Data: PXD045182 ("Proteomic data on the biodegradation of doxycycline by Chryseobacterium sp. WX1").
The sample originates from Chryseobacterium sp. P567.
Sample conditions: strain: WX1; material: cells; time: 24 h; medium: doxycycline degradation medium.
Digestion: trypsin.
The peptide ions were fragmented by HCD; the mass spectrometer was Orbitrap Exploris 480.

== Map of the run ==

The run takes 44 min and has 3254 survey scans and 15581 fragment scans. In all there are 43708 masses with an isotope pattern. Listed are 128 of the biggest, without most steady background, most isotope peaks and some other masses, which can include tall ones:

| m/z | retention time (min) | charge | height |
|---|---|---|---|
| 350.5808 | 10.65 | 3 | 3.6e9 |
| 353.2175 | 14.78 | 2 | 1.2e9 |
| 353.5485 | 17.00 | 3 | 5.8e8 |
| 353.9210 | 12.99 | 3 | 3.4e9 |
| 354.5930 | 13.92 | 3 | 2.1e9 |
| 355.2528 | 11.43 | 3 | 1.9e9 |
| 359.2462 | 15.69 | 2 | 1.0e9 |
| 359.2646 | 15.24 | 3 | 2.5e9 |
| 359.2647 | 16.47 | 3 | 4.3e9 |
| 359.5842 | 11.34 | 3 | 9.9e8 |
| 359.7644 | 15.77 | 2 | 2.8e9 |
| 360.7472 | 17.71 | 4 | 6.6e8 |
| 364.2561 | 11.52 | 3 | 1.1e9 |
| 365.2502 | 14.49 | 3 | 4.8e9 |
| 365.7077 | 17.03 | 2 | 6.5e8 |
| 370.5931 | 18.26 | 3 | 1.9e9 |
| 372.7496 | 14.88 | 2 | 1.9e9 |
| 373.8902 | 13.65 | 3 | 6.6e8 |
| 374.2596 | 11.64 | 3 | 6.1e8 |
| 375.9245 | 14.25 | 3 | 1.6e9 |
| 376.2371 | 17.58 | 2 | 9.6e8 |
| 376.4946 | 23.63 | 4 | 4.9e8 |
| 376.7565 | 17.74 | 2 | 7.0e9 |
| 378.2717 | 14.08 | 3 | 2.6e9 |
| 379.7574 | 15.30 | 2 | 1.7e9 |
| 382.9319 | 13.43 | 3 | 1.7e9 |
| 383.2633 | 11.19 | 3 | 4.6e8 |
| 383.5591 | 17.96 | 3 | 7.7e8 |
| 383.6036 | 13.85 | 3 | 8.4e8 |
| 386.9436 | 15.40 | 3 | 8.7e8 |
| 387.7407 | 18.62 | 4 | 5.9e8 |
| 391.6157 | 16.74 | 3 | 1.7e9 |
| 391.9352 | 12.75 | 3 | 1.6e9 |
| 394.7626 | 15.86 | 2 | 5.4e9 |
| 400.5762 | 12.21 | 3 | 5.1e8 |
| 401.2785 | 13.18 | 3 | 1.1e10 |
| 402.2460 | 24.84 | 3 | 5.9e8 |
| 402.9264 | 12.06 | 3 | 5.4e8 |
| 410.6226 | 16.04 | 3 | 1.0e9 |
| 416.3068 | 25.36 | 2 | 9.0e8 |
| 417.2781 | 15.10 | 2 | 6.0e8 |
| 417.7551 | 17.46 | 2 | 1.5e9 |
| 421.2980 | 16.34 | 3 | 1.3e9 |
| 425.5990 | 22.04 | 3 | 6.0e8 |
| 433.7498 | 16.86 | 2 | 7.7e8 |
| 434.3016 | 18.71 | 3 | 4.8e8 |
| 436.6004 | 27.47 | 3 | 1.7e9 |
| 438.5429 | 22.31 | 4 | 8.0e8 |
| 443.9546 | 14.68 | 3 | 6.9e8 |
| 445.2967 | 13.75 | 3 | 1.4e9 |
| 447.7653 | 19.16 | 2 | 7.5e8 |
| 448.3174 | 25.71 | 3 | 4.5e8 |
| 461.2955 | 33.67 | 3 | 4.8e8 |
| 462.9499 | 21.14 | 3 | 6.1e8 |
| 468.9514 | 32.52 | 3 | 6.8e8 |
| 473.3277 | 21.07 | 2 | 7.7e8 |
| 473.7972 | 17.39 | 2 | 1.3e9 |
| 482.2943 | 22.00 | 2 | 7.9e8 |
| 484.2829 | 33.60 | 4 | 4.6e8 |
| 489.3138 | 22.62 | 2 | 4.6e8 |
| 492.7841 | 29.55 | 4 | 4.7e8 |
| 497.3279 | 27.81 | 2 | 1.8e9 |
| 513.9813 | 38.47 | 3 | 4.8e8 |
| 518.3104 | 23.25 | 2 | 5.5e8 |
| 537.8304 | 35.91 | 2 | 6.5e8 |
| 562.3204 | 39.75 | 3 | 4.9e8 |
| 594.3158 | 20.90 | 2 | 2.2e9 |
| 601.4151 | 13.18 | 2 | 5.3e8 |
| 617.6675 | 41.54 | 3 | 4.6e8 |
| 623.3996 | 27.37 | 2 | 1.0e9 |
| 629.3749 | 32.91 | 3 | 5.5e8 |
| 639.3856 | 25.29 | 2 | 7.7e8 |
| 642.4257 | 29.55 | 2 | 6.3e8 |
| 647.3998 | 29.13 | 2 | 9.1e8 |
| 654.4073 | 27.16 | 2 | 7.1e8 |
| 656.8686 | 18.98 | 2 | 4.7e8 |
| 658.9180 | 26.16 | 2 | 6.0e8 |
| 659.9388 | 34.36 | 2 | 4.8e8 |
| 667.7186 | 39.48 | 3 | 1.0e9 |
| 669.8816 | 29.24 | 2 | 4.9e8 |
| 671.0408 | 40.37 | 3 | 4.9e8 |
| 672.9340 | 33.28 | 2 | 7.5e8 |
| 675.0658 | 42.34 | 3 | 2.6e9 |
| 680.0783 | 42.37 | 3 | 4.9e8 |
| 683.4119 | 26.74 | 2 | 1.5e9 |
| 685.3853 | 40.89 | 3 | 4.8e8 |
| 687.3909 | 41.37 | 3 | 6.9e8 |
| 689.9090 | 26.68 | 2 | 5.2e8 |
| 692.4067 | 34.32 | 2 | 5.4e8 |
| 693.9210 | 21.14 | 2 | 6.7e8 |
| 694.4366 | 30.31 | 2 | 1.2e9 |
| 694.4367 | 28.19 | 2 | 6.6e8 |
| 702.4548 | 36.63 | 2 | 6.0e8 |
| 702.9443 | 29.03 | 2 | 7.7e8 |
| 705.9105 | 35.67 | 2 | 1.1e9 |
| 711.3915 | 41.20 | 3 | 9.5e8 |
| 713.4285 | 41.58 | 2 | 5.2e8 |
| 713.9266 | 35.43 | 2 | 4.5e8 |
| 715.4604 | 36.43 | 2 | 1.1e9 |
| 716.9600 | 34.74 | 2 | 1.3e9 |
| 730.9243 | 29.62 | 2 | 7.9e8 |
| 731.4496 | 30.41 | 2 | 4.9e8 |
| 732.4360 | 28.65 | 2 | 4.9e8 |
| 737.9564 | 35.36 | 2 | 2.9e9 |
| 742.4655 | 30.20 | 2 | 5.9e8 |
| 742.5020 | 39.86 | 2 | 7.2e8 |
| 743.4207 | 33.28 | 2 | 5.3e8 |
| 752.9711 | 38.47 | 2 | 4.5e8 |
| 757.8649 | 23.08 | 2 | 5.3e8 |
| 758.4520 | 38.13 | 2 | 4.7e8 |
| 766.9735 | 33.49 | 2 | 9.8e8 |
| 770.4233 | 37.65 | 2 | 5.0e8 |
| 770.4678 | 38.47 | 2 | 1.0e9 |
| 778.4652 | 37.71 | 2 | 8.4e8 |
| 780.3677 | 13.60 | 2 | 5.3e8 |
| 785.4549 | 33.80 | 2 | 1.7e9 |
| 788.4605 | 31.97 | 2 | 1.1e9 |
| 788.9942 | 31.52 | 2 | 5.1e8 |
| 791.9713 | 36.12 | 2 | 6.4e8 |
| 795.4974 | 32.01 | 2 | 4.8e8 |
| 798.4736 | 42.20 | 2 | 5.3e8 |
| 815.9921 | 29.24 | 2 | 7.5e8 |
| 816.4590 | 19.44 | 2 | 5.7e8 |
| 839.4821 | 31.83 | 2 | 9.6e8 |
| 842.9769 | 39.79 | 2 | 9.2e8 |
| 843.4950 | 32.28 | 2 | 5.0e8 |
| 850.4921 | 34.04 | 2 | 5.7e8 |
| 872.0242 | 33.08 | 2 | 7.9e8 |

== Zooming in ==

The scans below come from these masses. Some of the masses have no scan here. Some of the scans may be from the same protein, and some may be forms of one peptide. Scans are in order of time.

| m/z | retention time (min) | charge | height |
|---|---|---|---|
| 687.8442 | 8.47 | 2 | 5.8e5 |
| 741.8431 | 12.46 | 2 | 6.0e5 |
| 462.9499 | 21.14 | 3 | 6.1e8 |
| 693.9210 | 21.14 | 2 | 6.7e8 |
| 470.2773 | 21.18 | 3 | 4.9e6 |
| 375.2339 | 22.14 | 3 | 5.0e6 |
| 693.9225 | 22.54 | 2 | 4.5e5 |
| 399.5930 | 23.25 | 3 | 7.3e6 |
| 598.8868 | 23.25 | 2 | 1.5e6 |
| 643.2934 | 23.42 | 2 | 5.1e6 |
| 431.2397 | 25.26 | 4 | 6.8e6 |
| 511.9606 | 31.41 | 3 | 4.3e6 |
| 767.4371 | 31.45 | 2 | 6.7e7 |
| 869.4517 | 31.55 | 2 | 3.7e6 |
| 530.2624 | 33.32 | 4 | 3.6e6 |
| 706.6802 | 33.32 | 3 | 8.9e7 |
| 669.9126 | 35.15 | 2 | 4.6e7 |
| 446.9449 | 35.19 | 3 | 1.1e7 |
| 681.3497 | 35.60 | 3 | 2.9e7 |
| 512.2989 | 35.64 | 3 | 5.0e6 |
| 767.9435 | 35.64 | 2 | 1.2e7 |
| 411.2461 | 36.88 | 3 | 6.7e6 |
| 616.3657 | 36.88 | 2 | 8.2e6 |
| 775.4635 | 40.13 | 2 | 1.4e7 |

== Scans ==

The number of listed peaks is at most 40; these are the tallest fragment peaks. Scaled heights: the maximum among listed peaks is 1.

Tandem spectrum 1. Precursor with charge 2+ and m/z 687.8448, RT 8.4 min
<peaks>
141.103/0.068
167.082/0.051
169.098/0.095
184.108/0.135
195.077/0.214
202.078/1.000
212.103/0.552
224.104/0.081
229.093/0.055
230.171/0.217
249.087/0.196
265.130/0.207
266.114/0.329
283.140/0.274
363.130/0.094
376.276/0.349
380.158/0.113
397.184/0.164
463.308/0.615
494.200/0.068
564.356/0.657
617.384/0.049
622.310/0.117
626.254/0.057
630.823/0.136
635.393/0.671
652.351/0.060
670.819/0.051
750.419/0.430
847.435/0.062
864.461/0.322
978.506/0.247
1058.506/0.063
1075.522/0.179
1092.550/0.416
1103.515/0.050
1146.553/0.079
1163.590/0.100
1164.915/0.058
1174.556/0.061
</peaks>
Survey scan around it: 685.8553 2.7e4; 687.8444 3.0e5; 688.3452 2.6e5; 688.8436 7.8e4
Fragment annotation: y1 +K(tmt) 376.276, y2 +S 463.308, y3 +T 564.356, y4 +A 635.393, y5 +D 750.419, y6 +N 864.461, y7 +N 978.506, y8 +N 1092.550, y9 +A 1163.590, y10^2+ +P 630.823, b2 +NP 212.103, b3 +A 283.140, b4 +N 397.184, y4-H2O 617.384, y6-NH3 847.435, y8-NH3 1075.522, y9-NH3 1146.553, y10-NH3^2+ 622.310, b2-NH3 195.077, b3-H2O 265.130, b3-NH3 266.114, b4-NH3 380.158, b5-NH3 494.200, a2 184.108, internal PA-CO 141.103, internal PA 169.098, internal NN 229.093, internal PANNND 626.254, tag ion 230.171
Likeliest peptide: NPANNNDATSK(tmt)
Match confidence: 0.99

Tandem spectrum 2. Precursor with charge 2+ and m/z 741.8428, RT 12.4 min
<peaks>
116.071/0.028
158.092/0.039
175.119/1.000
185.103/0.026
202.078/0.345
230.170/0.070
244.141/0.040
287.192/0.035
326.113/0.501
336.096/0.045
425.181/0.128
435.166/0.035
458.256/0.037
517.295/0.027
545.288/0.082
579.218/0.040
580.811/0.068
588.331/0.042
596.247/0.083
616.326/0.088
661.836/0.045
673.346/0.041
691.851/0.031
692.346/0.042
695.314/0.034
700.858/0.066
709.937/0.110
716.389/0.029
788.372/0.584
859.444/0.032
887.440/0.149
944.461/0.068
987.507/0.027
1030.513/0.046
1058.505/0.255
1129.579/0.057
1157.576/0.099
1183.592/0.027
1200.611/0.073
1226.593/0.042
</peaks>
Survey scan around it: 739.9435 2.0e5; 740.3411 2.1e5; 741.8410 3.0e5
Fragment annotation: y1 +R 175.119, y2 +C(triox) 326.113, y3 +V 425.181, y5 +GN 596.247, y6 +V 695.314, b1 +(tmt)-G 287.192, b4 +GGG 458.256, b5 +S 545.288, b6 +A 616.326, b7 +G 673.346, b8 +D 788.372, b9 +V 887.440, b10 +G 944.461, b11 +N 1058.505, b12 +V 1157.576, y1-NH3 158.092, y5-NH3 579.218, a5 517.295, a6 588.331, a9 859.444, a11 1030.513, a12 1129.579, tag ion 230.170
Likeliest peptide: (tmt)-GGGGSAGDVGNVC(triox)R
Match confidence: 0.90

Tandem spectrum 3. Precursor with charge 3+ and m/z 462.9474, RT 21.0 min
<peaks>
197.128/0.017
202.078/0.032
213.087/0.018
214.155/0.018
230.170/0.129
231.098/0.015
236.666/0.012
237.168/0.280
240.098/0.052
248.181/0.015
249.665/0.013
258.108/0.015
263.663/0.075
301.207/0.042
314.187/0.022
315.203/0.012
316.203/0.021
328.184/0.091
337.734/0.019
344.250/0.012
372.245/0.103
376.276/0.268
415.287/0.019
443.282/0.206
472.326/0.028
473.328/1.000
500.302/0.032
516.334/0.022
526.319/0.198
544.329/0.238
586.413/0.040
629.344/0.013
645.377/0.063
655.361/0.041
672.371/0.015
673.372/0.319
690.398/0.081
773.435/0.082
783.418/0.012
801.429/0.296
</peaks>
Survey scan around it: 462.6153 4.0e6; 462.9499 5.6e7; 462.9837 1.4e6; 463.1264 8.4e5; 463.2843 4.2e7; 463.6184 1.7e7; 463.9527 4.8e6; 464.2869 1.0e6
Fragment annotation: y1 +K(tmt) 376.276, y2 +P 473.328, y2^2+ 237.168, y3 +L 586.413, b1 +(tmt)-A 301.207, b2 +A 372.245, b3 +A 443.282, b4 +T 544.329, b5 +E 673.372, b6 +Q 801.429, b4-H2O 526.319, b5-H2O 655.361, b6-H2O 783.418, a2 344.250, a3 415.287, a4 516.334, a5 645.377, a6 773.435, internal TE-H2O 213.087, internal TE 231.098, internal EQ-H2O 240.098, internal EQ 258.108, tag ion 230.170
Likeliest peptide: (tmt)-AAATEQLPK(tmt)
Match confidence: 0.90

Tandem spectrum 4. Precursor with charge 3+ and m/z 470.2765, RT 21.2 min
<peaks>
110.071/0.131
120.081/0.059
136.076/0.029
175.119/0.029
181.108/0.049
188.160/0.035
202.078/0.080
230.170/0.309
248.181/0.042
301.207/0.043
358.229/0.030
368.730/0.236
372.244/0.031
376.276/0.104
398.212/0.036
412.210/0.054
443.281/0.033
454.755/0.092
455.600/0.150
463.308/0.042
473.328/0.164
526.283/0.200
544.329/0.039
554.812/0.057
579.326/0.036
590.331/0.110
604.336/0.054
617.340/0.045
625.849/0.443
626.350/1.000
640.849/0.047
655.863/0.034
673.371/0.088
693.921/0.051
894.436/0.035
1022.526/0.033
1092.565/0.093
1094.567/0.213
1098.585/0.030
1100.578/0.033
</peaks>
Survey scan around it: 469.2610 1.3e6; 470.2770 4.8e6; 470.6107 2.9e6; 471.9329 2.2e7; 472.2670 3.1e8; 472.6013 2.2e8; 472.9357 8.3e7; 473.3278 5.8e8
Fragment annotation: none
Likeliest peptide: no reliable match

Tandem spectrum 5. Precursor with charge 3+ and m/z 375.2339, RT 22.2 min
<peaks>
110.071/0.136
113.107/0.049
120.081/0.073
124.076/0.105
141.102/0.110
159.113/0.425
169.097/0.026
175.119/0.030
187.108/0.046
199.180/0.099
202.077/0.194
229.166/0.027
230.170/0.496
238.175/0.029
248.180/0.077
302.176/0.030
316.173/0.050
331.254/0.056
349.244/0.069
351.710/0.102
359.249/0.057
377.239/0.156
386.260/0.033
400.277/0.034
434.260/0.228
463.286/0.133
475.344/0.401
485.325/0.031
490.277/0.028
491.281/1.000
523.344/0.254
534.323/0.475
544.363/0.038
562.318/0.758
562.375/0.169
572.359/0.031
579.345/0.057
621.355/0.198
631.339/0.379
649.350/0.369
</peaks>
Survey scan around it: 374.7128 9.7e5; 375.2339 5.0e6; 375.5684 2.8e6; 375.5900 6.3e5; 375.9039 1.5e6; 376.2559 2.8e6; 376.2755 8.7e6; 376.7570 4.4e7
Fragment annotation: y2 +VK(tmt) 475.344, y2^2+ 238.175, y3 +S 562.375, b1 +(tmt)-F 377.239, b2 +G 434.260, b3 +G 491.281, b4 +A 562.318, b5 +S 649.350, y1-NH3 359.249, y3-H2O 544.363, b5-H2O 631.339, a1 349.244, a3 463.286, a4 534.323, a5 621.355, internal SV-CO 159.113, internal SV-H2O 169.097, internal SV 187.108, imm F 120.081, tag ion 230.170
Likeliest peptide: (tmt)-FGGASVK(tmt)
Match confidence: 0.95

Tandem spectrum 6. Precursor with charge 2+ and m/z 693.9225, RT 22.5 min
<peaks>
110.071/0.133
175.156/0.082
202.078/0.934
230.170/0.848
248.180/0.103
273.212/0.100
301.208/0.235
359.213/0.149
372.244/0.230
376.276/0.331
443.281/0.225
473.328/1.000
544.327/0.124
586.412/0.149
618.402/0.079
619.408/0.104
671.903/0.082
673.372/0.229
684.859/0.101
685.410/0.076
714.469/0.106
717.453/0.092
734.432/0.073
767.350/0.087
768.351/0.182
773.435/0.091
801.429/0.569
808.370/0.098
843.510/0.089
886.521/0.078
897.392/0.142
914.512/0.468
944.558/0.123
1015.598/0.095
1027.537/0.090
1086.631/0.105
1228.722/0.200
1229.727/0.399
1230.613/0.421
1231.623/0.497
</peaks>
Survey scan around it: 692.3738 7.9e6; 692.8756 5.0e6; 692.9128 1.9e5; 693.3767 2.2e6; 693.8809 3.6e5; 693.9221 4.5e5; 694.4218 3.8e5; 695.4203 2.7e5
Same neutral mass as scan 3, in a different charge state. Shared peaks include scan 3's b2, b3, b4, b5, b6, y1, y2 and y3.
Fragment annotation: y1 +K(tmt) 376.276, y2 +P 473.328, y3 +L 586.412, y4 +Q 714.469, y5 +E 843.510, y6 +T 944.558, y7 +A 1015.598, y8 +A 1086.631, b1 +(tmt)-A 301.208, b2 +A 372.244, b3 +A 443.281, b4 +T 544.327, b5 +E 673.372, b6 +Q 801.429, b7 +L 914.512, a1 273.212, a6 773.435, a7 886.521, prec-NH3^2+ 685.410, tag ion 230.170
Likeliest peptide: (tmt)-AAATEQLPK(tmt)
Match confidence: 0.99

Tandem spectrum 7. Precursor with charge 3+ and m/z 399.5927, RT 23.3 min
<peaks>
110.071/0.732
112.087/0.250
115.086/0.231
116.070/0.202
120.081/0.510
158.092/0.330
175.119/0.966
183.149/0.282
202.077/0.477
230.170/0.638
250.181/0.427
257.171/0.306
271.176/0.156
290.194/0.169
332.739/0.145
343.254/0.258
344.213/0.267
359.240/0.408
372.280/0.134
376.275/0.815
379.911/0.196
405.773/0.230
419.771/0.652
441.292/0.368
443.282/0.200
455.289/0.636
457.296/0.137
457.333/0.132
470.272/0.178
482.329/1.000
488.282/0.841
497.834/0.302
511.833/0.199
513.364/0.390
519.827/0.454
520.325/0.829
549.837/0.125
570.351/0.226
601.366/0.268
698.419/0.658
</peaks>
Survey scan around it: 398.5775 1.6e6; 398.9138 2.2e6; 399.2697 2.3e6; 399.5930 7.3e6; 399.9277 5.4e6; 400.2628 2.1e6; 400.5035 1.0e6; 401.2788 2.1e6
Fragment annotation: y1 +R 175.119, y3 +AL 359.240, y4 +E 488.282, y5 +I 601.366, y6 +P 698.419, b1 +(tmt)-I 343.254, b2^2+ +R 250.181, b5^2+ +PIE 419.771, b6^2+ +A 455.289, b7^2+ +L 511.833, y1-NH3 158.092, y2-NH3 271.176, y4-H2O 470.272, b2-NH3 482.329, b3-NH3^2+ 290.194, imm R-NH3 112.087, tag ion 230.170
Likeliest peptide: (tmt)-IRPIEALR
Match confidence: 0.99

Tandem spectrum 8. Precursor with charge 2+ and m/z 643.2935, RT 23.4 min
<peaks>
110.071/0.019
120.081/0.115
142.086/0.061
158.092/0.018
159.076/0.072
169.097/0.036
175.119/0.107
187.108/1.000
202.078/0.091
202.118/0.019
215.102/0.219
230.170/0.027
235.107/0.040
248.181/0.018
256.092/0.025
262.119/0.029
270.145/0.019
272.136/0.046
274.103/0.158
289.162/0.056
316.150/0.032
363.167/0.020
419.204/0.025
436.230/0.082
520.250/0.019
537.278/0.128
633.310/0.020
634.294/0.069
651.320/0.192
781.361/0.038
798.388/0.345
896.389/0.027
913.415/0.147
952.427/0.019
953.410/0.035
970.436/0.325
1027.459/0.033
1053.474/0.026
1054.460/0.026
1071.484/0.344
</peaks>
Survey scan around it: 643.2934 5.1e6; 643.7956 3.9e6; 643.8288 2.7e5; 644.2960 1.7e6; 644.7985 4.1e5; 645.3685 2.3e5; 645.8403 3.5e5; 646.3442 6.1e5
Fragment annotation: none
Likeliest peptide: unidentified

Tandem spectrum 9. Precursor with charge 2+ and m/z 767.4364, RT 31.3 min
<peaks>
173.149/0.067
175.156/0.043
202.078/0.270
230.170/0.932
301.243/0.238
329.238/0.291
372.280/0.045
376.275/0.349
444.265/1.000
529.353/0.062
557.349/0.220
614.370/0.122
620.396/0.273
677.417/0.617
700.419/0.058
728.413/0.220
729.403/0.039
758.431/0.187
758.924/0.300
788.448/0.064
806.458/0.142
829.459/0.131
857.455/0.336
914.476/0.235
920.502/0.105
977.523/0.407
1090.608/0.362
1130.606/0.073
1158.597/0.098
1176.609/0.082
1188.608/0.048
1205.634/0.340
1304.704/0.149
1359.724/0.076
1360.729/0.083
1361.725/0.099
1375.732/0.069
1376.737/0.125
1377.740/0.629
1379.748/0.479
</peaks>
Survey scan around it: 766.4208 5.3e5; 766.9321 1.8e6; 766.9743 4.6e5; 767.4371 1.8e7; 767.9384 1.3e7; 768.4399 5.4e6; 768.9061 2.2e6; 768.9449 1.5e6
Fragment annotation: y1 +K(tmt) 376.275, y3 +PF 620.396, y4 +G 677.417, y5 +E 806.458, y6 +N 920.502, y7 +G 977.523, y8 +I 1090.608, y9 +D 1205.634, b1 +(tmt)-V 329.238, b2 +D 444.265, b3 +I 557.349, b4 +G 614.370, b5 +N 728.413, b6 +E 857.455, b7 +G 914.476, b9 +PF 1158.597, y5-H2O 788.448, y9-NH3 1188.608, a1 301.243, a3 529.353, a5 700.419, a6 829.459, a9 1130.606, prec-H2O^2+ 758.431, prec-NH3^2+ 758.924, tag ion 230.170
Likeliest peptide: (tmt)-VDIGNEGPFK(tmt)
Match confidence: 0.99

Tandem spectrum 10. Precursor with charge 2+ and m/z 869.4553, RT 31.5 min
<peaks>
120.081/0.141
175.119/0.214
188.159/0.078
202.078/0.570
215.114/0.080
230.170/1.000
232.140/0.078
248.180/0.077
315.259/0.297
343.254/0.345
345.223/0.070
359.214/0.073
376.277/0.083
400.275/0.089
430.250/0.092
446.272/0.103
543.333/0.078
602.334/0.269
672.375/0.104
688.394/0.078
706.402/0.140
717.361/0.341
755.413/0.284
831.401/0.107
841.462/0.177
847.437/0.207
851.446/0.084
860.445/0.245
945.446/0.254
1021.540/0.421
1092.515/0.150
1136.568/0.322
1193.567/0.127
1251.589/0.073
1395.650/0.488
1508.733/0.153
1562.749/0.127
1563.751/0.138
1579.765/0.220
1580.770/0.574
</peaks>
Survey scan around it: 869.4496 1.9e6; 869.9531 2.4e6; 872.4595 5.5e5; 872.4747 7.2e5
Fragment annotation: y1 +R 175.119, y2 +G 232.140, y3 +L 345.223, y4 +T 446.272, y9 1021.540, y10 +D 1136.568, y11 +D 1251.589, y13 +GS 1395.650, b1 +(tmt)-I 343.254, b2 +G 400.275, b4 +SD 602.334, b5 +D 717.361, b6 +N 831.401, b7 +N 945.446, b8 +F 1092.515, b9 +T 1193.567, y2-NH3 215.114, a1 315.259, prec-H2O^2+ 860.445, imm F 120.081, tag ion 230.170
Likeliest peptide: (tmt)-IGSDDNNFTVTLGR
Match confidence: 0.99

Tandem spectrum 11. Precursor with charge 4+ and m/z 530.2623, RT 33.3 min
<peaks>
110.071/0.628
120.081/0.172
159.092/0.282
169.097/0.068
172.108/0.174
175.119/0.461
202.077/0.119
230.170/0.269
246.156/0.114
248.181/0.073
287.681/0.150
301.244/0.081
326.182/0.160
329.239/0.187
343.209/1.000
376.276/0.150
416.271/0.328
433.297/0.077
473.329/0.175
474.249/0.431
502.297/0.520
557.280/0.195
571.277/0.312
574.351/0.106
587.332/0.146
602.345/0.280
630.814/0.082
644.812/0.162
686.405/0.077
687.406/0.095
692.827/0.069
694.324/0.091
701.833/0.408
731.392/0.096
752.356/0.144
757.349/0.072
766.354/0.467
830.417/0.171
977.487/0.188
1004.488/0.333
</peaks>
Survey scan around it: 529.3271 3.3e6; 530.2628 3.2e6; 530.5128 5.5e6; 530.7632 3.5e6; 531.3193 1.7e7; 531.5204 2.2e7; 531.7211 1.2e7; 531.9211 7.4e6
Fragment annotation: y1 +R 175.119, y2 +A 246.156, y3 +P 343.209, y3^2+ 172.108, y4 +M 474.249, y5 +L 587.332, y7 +NE 830.417, y8 +F 977.487, y12^2+ 694.324, b1 +(tmt)-V 329.239, b2 +S 416.271, b3 +W 602.345, b4 +E 731.392, b7 +GTD 1004.488, b8^2+ +H 571.277, b9^2+ +F 644.812, b10^2+ +N 701.833, b11^2+ +E 766.354, y3-NH3 326.182, b10-H2O^2+ 692.827, b11-H2O^2+ 757.349, a1 301.244, a3 574.351, internal PA 169.097, imm H 110.071, imm F 120.081, imm W 159.092, tag ion 230.170
Likeliest peptide: (tmt)-VSWEGTDHFNELMPAR
Match confidence: 0.99

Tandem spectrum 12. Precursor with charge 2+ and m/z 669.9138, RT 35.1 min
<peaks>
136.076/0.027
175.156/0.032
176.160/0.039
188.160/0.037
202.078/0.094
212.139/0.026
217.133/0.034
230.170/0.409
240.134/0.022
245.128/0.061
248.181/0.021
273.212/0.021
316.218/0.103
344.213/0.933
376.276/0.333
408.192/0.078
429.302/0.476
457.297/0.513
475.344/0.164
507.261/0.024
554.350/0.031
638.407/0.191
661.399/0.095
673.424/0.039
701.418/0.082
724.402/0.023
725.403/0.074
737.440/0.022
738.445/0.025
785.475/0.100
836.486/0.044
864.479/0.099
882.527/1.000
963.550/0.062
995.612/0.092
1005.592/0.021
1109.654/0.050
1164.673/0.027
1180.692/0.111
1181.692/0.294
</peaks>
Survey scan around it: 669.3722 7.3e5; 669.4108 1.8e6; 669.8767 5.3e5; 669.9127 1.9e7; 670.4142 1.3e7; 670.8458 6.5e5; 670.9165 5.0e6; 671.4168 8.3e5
Fragment annotation: y1 +K(tmt) 376.276, y2 +V 475.344, y3 +Y 638.407, y4 +F 785.475, y5 +P 882.527, y6 +I 995.612, b1 +(tmt)-N 344.213, b2 +I 457.297, b3 +P 554.350, b4 +F 701.418, b5 +Y 864.479, b6 +V 963.550, a1 316.218, a2 429.302, a4 673.424, a5 836.486, prec-NH3^2+ 661.399, internal PF-CO 217.133, internal PF 245.128, internal PFY 408.192, internal PFYV 507.261, imm Y 136.076, tag ion 230.170
Likeliest peptide: (tmt)-NIPFYVK(tmt)
Match confidence: 0.99

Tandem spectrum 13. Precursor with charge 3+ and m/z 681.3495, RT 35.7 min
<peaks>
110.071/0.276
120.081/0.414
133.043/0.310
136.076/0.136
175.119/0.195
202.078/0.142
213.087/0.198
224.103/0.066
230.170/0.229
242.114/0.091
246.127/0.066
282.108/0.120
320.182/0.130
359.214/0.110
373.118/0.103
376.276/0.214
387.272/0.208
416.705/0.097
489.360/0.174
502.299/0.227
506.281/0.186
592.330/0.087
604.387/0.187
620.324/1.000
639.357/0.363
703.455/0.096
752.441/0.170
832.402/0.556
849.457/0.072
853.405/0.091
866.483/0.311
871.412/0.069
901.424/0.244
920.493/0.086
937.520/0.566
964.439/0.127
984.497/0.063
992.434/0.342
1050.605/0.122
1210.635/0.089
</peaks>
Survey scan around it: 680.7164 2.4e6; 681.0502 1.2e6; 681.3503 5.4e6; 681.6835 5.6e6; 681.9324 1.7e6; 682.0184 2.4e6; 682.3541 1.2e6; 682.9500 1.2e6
Fragment annotation: y1 +R 175.119, y3 +VI 387.272, y4 +D 502.299, y5 +H 639.357, y5^2+ 320.182, y6 +L 752.441, y7 +N 866.483, y8 +A 937.520, y9 +I 1050.605, y10 +C(cam) 1210.635, b1 +(tmt)-E 359.214, b2 +F 506.281, b3 +N 620.324, b5 +PD 832.402, b6 +C(cam) 992.434, y7-NH3 849.457, y8-NH3 920.493, a3 592.330, a6 964.439, internal PD 213.087, internal PDC(cam) 373.118, imm H 110.071, imm F 120.081, imm C(cam) 133.043, tag ion 230.170
Likeliest peptide: (tmt)-EFNPDC(cam)IANLHDVIR
Match confidence: 0.99

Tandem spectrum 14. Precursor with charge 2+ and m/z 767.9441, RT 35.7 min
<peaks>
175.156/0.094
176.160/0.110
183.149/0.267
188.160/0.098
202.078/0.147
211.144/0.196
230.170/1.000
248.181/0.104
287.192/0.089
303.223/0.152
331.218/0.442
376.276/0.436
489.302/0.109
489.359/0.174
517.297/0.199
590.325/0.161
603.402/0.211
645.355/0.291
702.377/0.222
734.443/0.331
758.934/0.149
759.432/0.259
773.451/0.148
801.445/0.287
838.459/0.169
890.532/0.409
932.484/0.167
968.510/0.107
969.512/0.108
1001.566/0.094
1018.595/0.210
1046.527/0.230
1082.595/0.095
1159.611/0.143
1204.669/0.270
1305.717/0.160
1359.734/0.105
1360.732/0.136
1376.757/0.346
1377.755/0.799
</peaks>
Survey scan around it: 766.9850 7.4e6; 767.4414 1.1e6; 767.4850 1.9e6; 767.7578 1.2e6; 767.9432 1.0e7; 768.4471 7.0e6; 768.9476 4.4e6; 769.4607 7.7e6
Fragment annotation: y1 +K(tmt) 376.276, y2 +L 489.359, y3 +N 603.402, y4 +M 734.443, y6 +GV 890.532, y7 +Q 1018.595, y8 +W 1204.669, b1 +(tmt)-T 331.218, b2 +W 517.297, b3 +Q 645.355, b4 +G 702.377, b5 +V 801.445, b6 +M 932.484, b7 +N 1046.527, b8 +L 1159.611, y7-NH3 1001.566, a1 303.223, a2 489.302, a5 773.451, prec-H2O^2+ 758.934, prec-NH3^2+ 759.432, tag ion 230.170
Likeliest peptide: (tmt)-TWQGVMNLK(tmt)
Match confidence: 0.99

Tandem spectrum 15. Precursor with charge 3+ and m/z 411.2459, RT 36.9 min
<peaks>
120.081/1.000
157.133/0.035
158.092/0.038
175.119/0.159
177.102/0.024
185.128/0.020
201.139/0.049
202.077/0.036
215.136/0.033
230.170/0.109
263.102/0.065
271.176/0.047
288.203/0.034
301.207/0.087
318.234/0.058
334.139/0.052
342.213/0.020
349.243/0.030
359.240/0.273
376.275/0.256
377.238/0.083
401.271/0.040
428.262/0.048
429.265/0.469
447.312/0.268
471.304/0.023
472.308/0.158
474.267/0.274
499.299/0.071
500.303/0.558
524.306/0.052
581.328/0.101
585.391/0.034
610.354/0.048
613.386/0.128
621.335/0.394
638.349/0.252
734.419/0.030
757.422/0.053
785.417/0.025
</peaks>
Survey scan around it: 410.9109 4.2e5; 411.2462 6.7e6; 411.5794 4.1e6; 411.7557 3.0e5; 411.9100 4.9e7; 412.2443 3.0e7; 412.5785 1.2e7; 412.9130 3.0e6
Fragment annotation: y1 +K(tmt) 376.275, y2 +A 447.312, b1 +(tmt)-F 377.238, b2 +F 524.306, b3 +G 581.328, b4 +G 638.349, b5 +F 785.417, a1 349.243, a4 610.354, a5 757.422, imm F 120.081, tag ion 230.170
Likeliest peptide: (tmt)-FFGGFAK(tmt)
Match confidence: 0.98

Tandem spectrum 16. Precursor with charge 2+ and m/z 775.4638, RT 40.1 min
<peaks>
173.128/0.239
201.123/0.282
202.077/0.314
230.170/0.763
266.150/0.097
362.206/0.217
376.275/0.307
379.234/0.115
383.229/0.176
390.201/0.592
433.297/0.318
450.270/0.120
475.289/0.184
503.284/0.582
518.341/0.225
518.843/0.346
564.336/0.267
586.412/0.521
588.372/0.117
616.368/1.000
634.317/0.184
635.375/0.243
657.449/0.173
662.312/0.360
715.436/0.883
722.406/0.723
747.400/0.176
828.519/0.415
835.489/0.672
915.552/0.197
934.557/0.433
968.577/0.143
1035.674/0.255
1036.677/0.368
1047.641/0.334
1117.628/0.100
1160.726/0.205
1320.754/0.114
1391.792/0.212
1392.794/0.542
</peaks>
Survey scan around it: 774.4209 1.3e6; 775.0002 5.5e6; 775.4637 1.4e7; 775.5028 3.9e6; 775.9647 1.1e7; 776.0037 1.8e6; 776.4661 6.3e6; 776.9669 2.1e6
Fragment annotation: y1 +K(tmt) 376.275, y2 +G 433.297, y3 +M 564.336, y4 +A 635.375, y5 +S 722.406, y6 +I 835.489, y7 +V 934.557, y8 +L 1047.641, y9 +L 1160.726, b1 +(tmt)-C(cam) 390.201, b2 +L 503.284, b3 +L 616.368, b4 +V 715.436, b5 +I 828.519, b6 +S 915.552, b8 +AM 1117.628, b7-H2O 968.577, a1 362.206, a2 475.289, a3 588.372, internal IS-CO 173.128, internal IS 201.123, tag ion 230.170
Likeliest peptide: (tmt)-C(cam)LLVISAMGK(tmt)
Match confidence: 0.99

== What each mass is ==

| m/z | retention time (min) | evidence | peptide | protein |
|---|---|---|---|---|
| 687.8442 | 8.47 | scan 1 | NPANNNDATSK(tmt) | T9SS type A sorting domain-containing protein (A0A411DQD8) |
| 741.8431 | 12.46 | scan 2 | (tmt)-GGGGSAGDVGNVC(triox)R | T9SS type A sorting domain-containing protein (A0A411DQD8) |
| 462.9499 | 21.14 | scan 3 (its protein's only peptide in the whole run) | (tmt)-AAATEQLPK(tmt) | rpsT (rests on one peptide) |
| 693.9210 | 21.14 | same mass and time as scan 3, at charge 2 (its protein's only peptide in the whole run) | (tmt)-AAATEQLPK(tmt) | rpsT (rests on one peptide) |
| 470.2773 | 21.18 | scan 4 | unknown | - |
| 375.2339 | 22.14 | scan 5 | (tmt)-FGGASVK(tmt) | Aspartokinase (A0A1Z3W3C3) |
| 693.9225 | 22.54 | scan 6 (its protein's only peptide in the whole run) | (tmt)-AAATEQLPK(tmt) | rpsT (rests on one peptide) |
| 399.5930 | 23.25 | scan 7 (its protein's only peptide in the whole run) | (tmt)-IRPIEALR | ABC transporter permease (A0A411DJR0) (rests on one peptide) |
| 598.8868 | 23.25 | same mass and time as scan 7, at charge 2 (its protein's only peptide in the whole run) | (tmt)-IRPIEALR | ABC transporter permease (A0A411DJR0) (rests on one peptide) |
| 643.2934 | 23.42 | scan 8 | unknown | - |
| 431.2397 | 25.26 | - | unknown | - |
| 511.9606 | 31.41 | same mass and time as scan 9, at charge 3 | (tmt)-VDIGNEGPFK(tmt) | T9SS type A sorting domain-containing protein (A0A411DQD8) |
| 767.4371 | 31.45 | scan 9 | (tmt)-VDIGNEGPFK(tmt) | T9SS type A sorting domain-containing protein (A0A411DQD8) |
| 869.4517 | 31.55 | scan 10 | (tmt)-IGSDDNNFTVTLGR | Aspartokinase (A0A1Z3W3C3) |
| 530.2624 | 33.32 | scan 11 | (tmt)-VSWEGTDHFNELMPAR | Enoyl-CoA hydratase/isomerase family protein (A0A411DSQ5) |
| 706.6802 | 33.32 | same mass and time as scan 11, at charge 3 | (tmt)-VSWEGTDHFNELMPAR | Enoyl-CoA hydratase/isomerase family protein (A0A411DSQ5) |
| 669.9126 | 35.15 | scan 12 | (tmt)-NIPFYVK(tmt) | Aspartokinase (A0A1Z3W3C3) |
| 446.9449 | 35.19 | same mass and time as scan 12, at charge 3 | (tmt)-NIPFYVK(tmt) | Aspartokinase (A0A1Z3W3C3) |
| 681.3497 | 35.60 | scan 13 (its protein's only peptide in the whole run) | (tmt)-EFNPDC(cam)IANLHDVIR | Glycosyl transferase (A0A411DUD3) (rests on one peptide) |
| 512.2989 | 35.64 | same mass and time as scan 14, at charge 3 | (tmt)-TWQGVMNLK(tmt) | tgt |
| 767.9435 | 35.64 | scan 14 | (tmt)-TWQGVMNLK(tmt) | tgt |
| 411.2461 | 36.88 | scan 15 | (tmt)-FFGGFAK(tmt) | Enoyl-CoA hydratase/isomerase family protein (A0A411DSQ5) |
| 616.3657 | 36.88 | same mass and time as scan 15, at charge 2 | (tmt)-FFGGFAK(tmt) | Enoyl-CoA hydratase/isomerase family protein (A0A411DSQ5) |
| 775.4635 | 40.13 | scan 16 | (tmt)-C(cam)LLVISAMGK(tmt) | Aspartokinase (A0A1Z3W3C3) |

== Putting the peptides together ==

- Scans 1, 2 and 9: 3 peptides of T9SS type A sorting domain-containing protein (EU348_15750, A0A411DQD8, Chryseobacterium indologenes). These scans cover residues 310-334 and 557-566 of its 986 residues.
- Scans 5, 10, 12 and 16: 4 peptides of Aspartokinase (EG352_09355, A0A1Z3W3C3, Chryseobacterium indologenes). These scans cover residues 6-12, 32-41, 181-194 and 267-273 of its 412 residues.
- Scans 11 and 15: 2 peptides of Enoyl-CoA hydratase/isomerase family protein (EU348_20125, A0A411DSQ5, Chryseobacterium indologenes). These scans cover residues 81-87 and 212-227 of its 254 residues.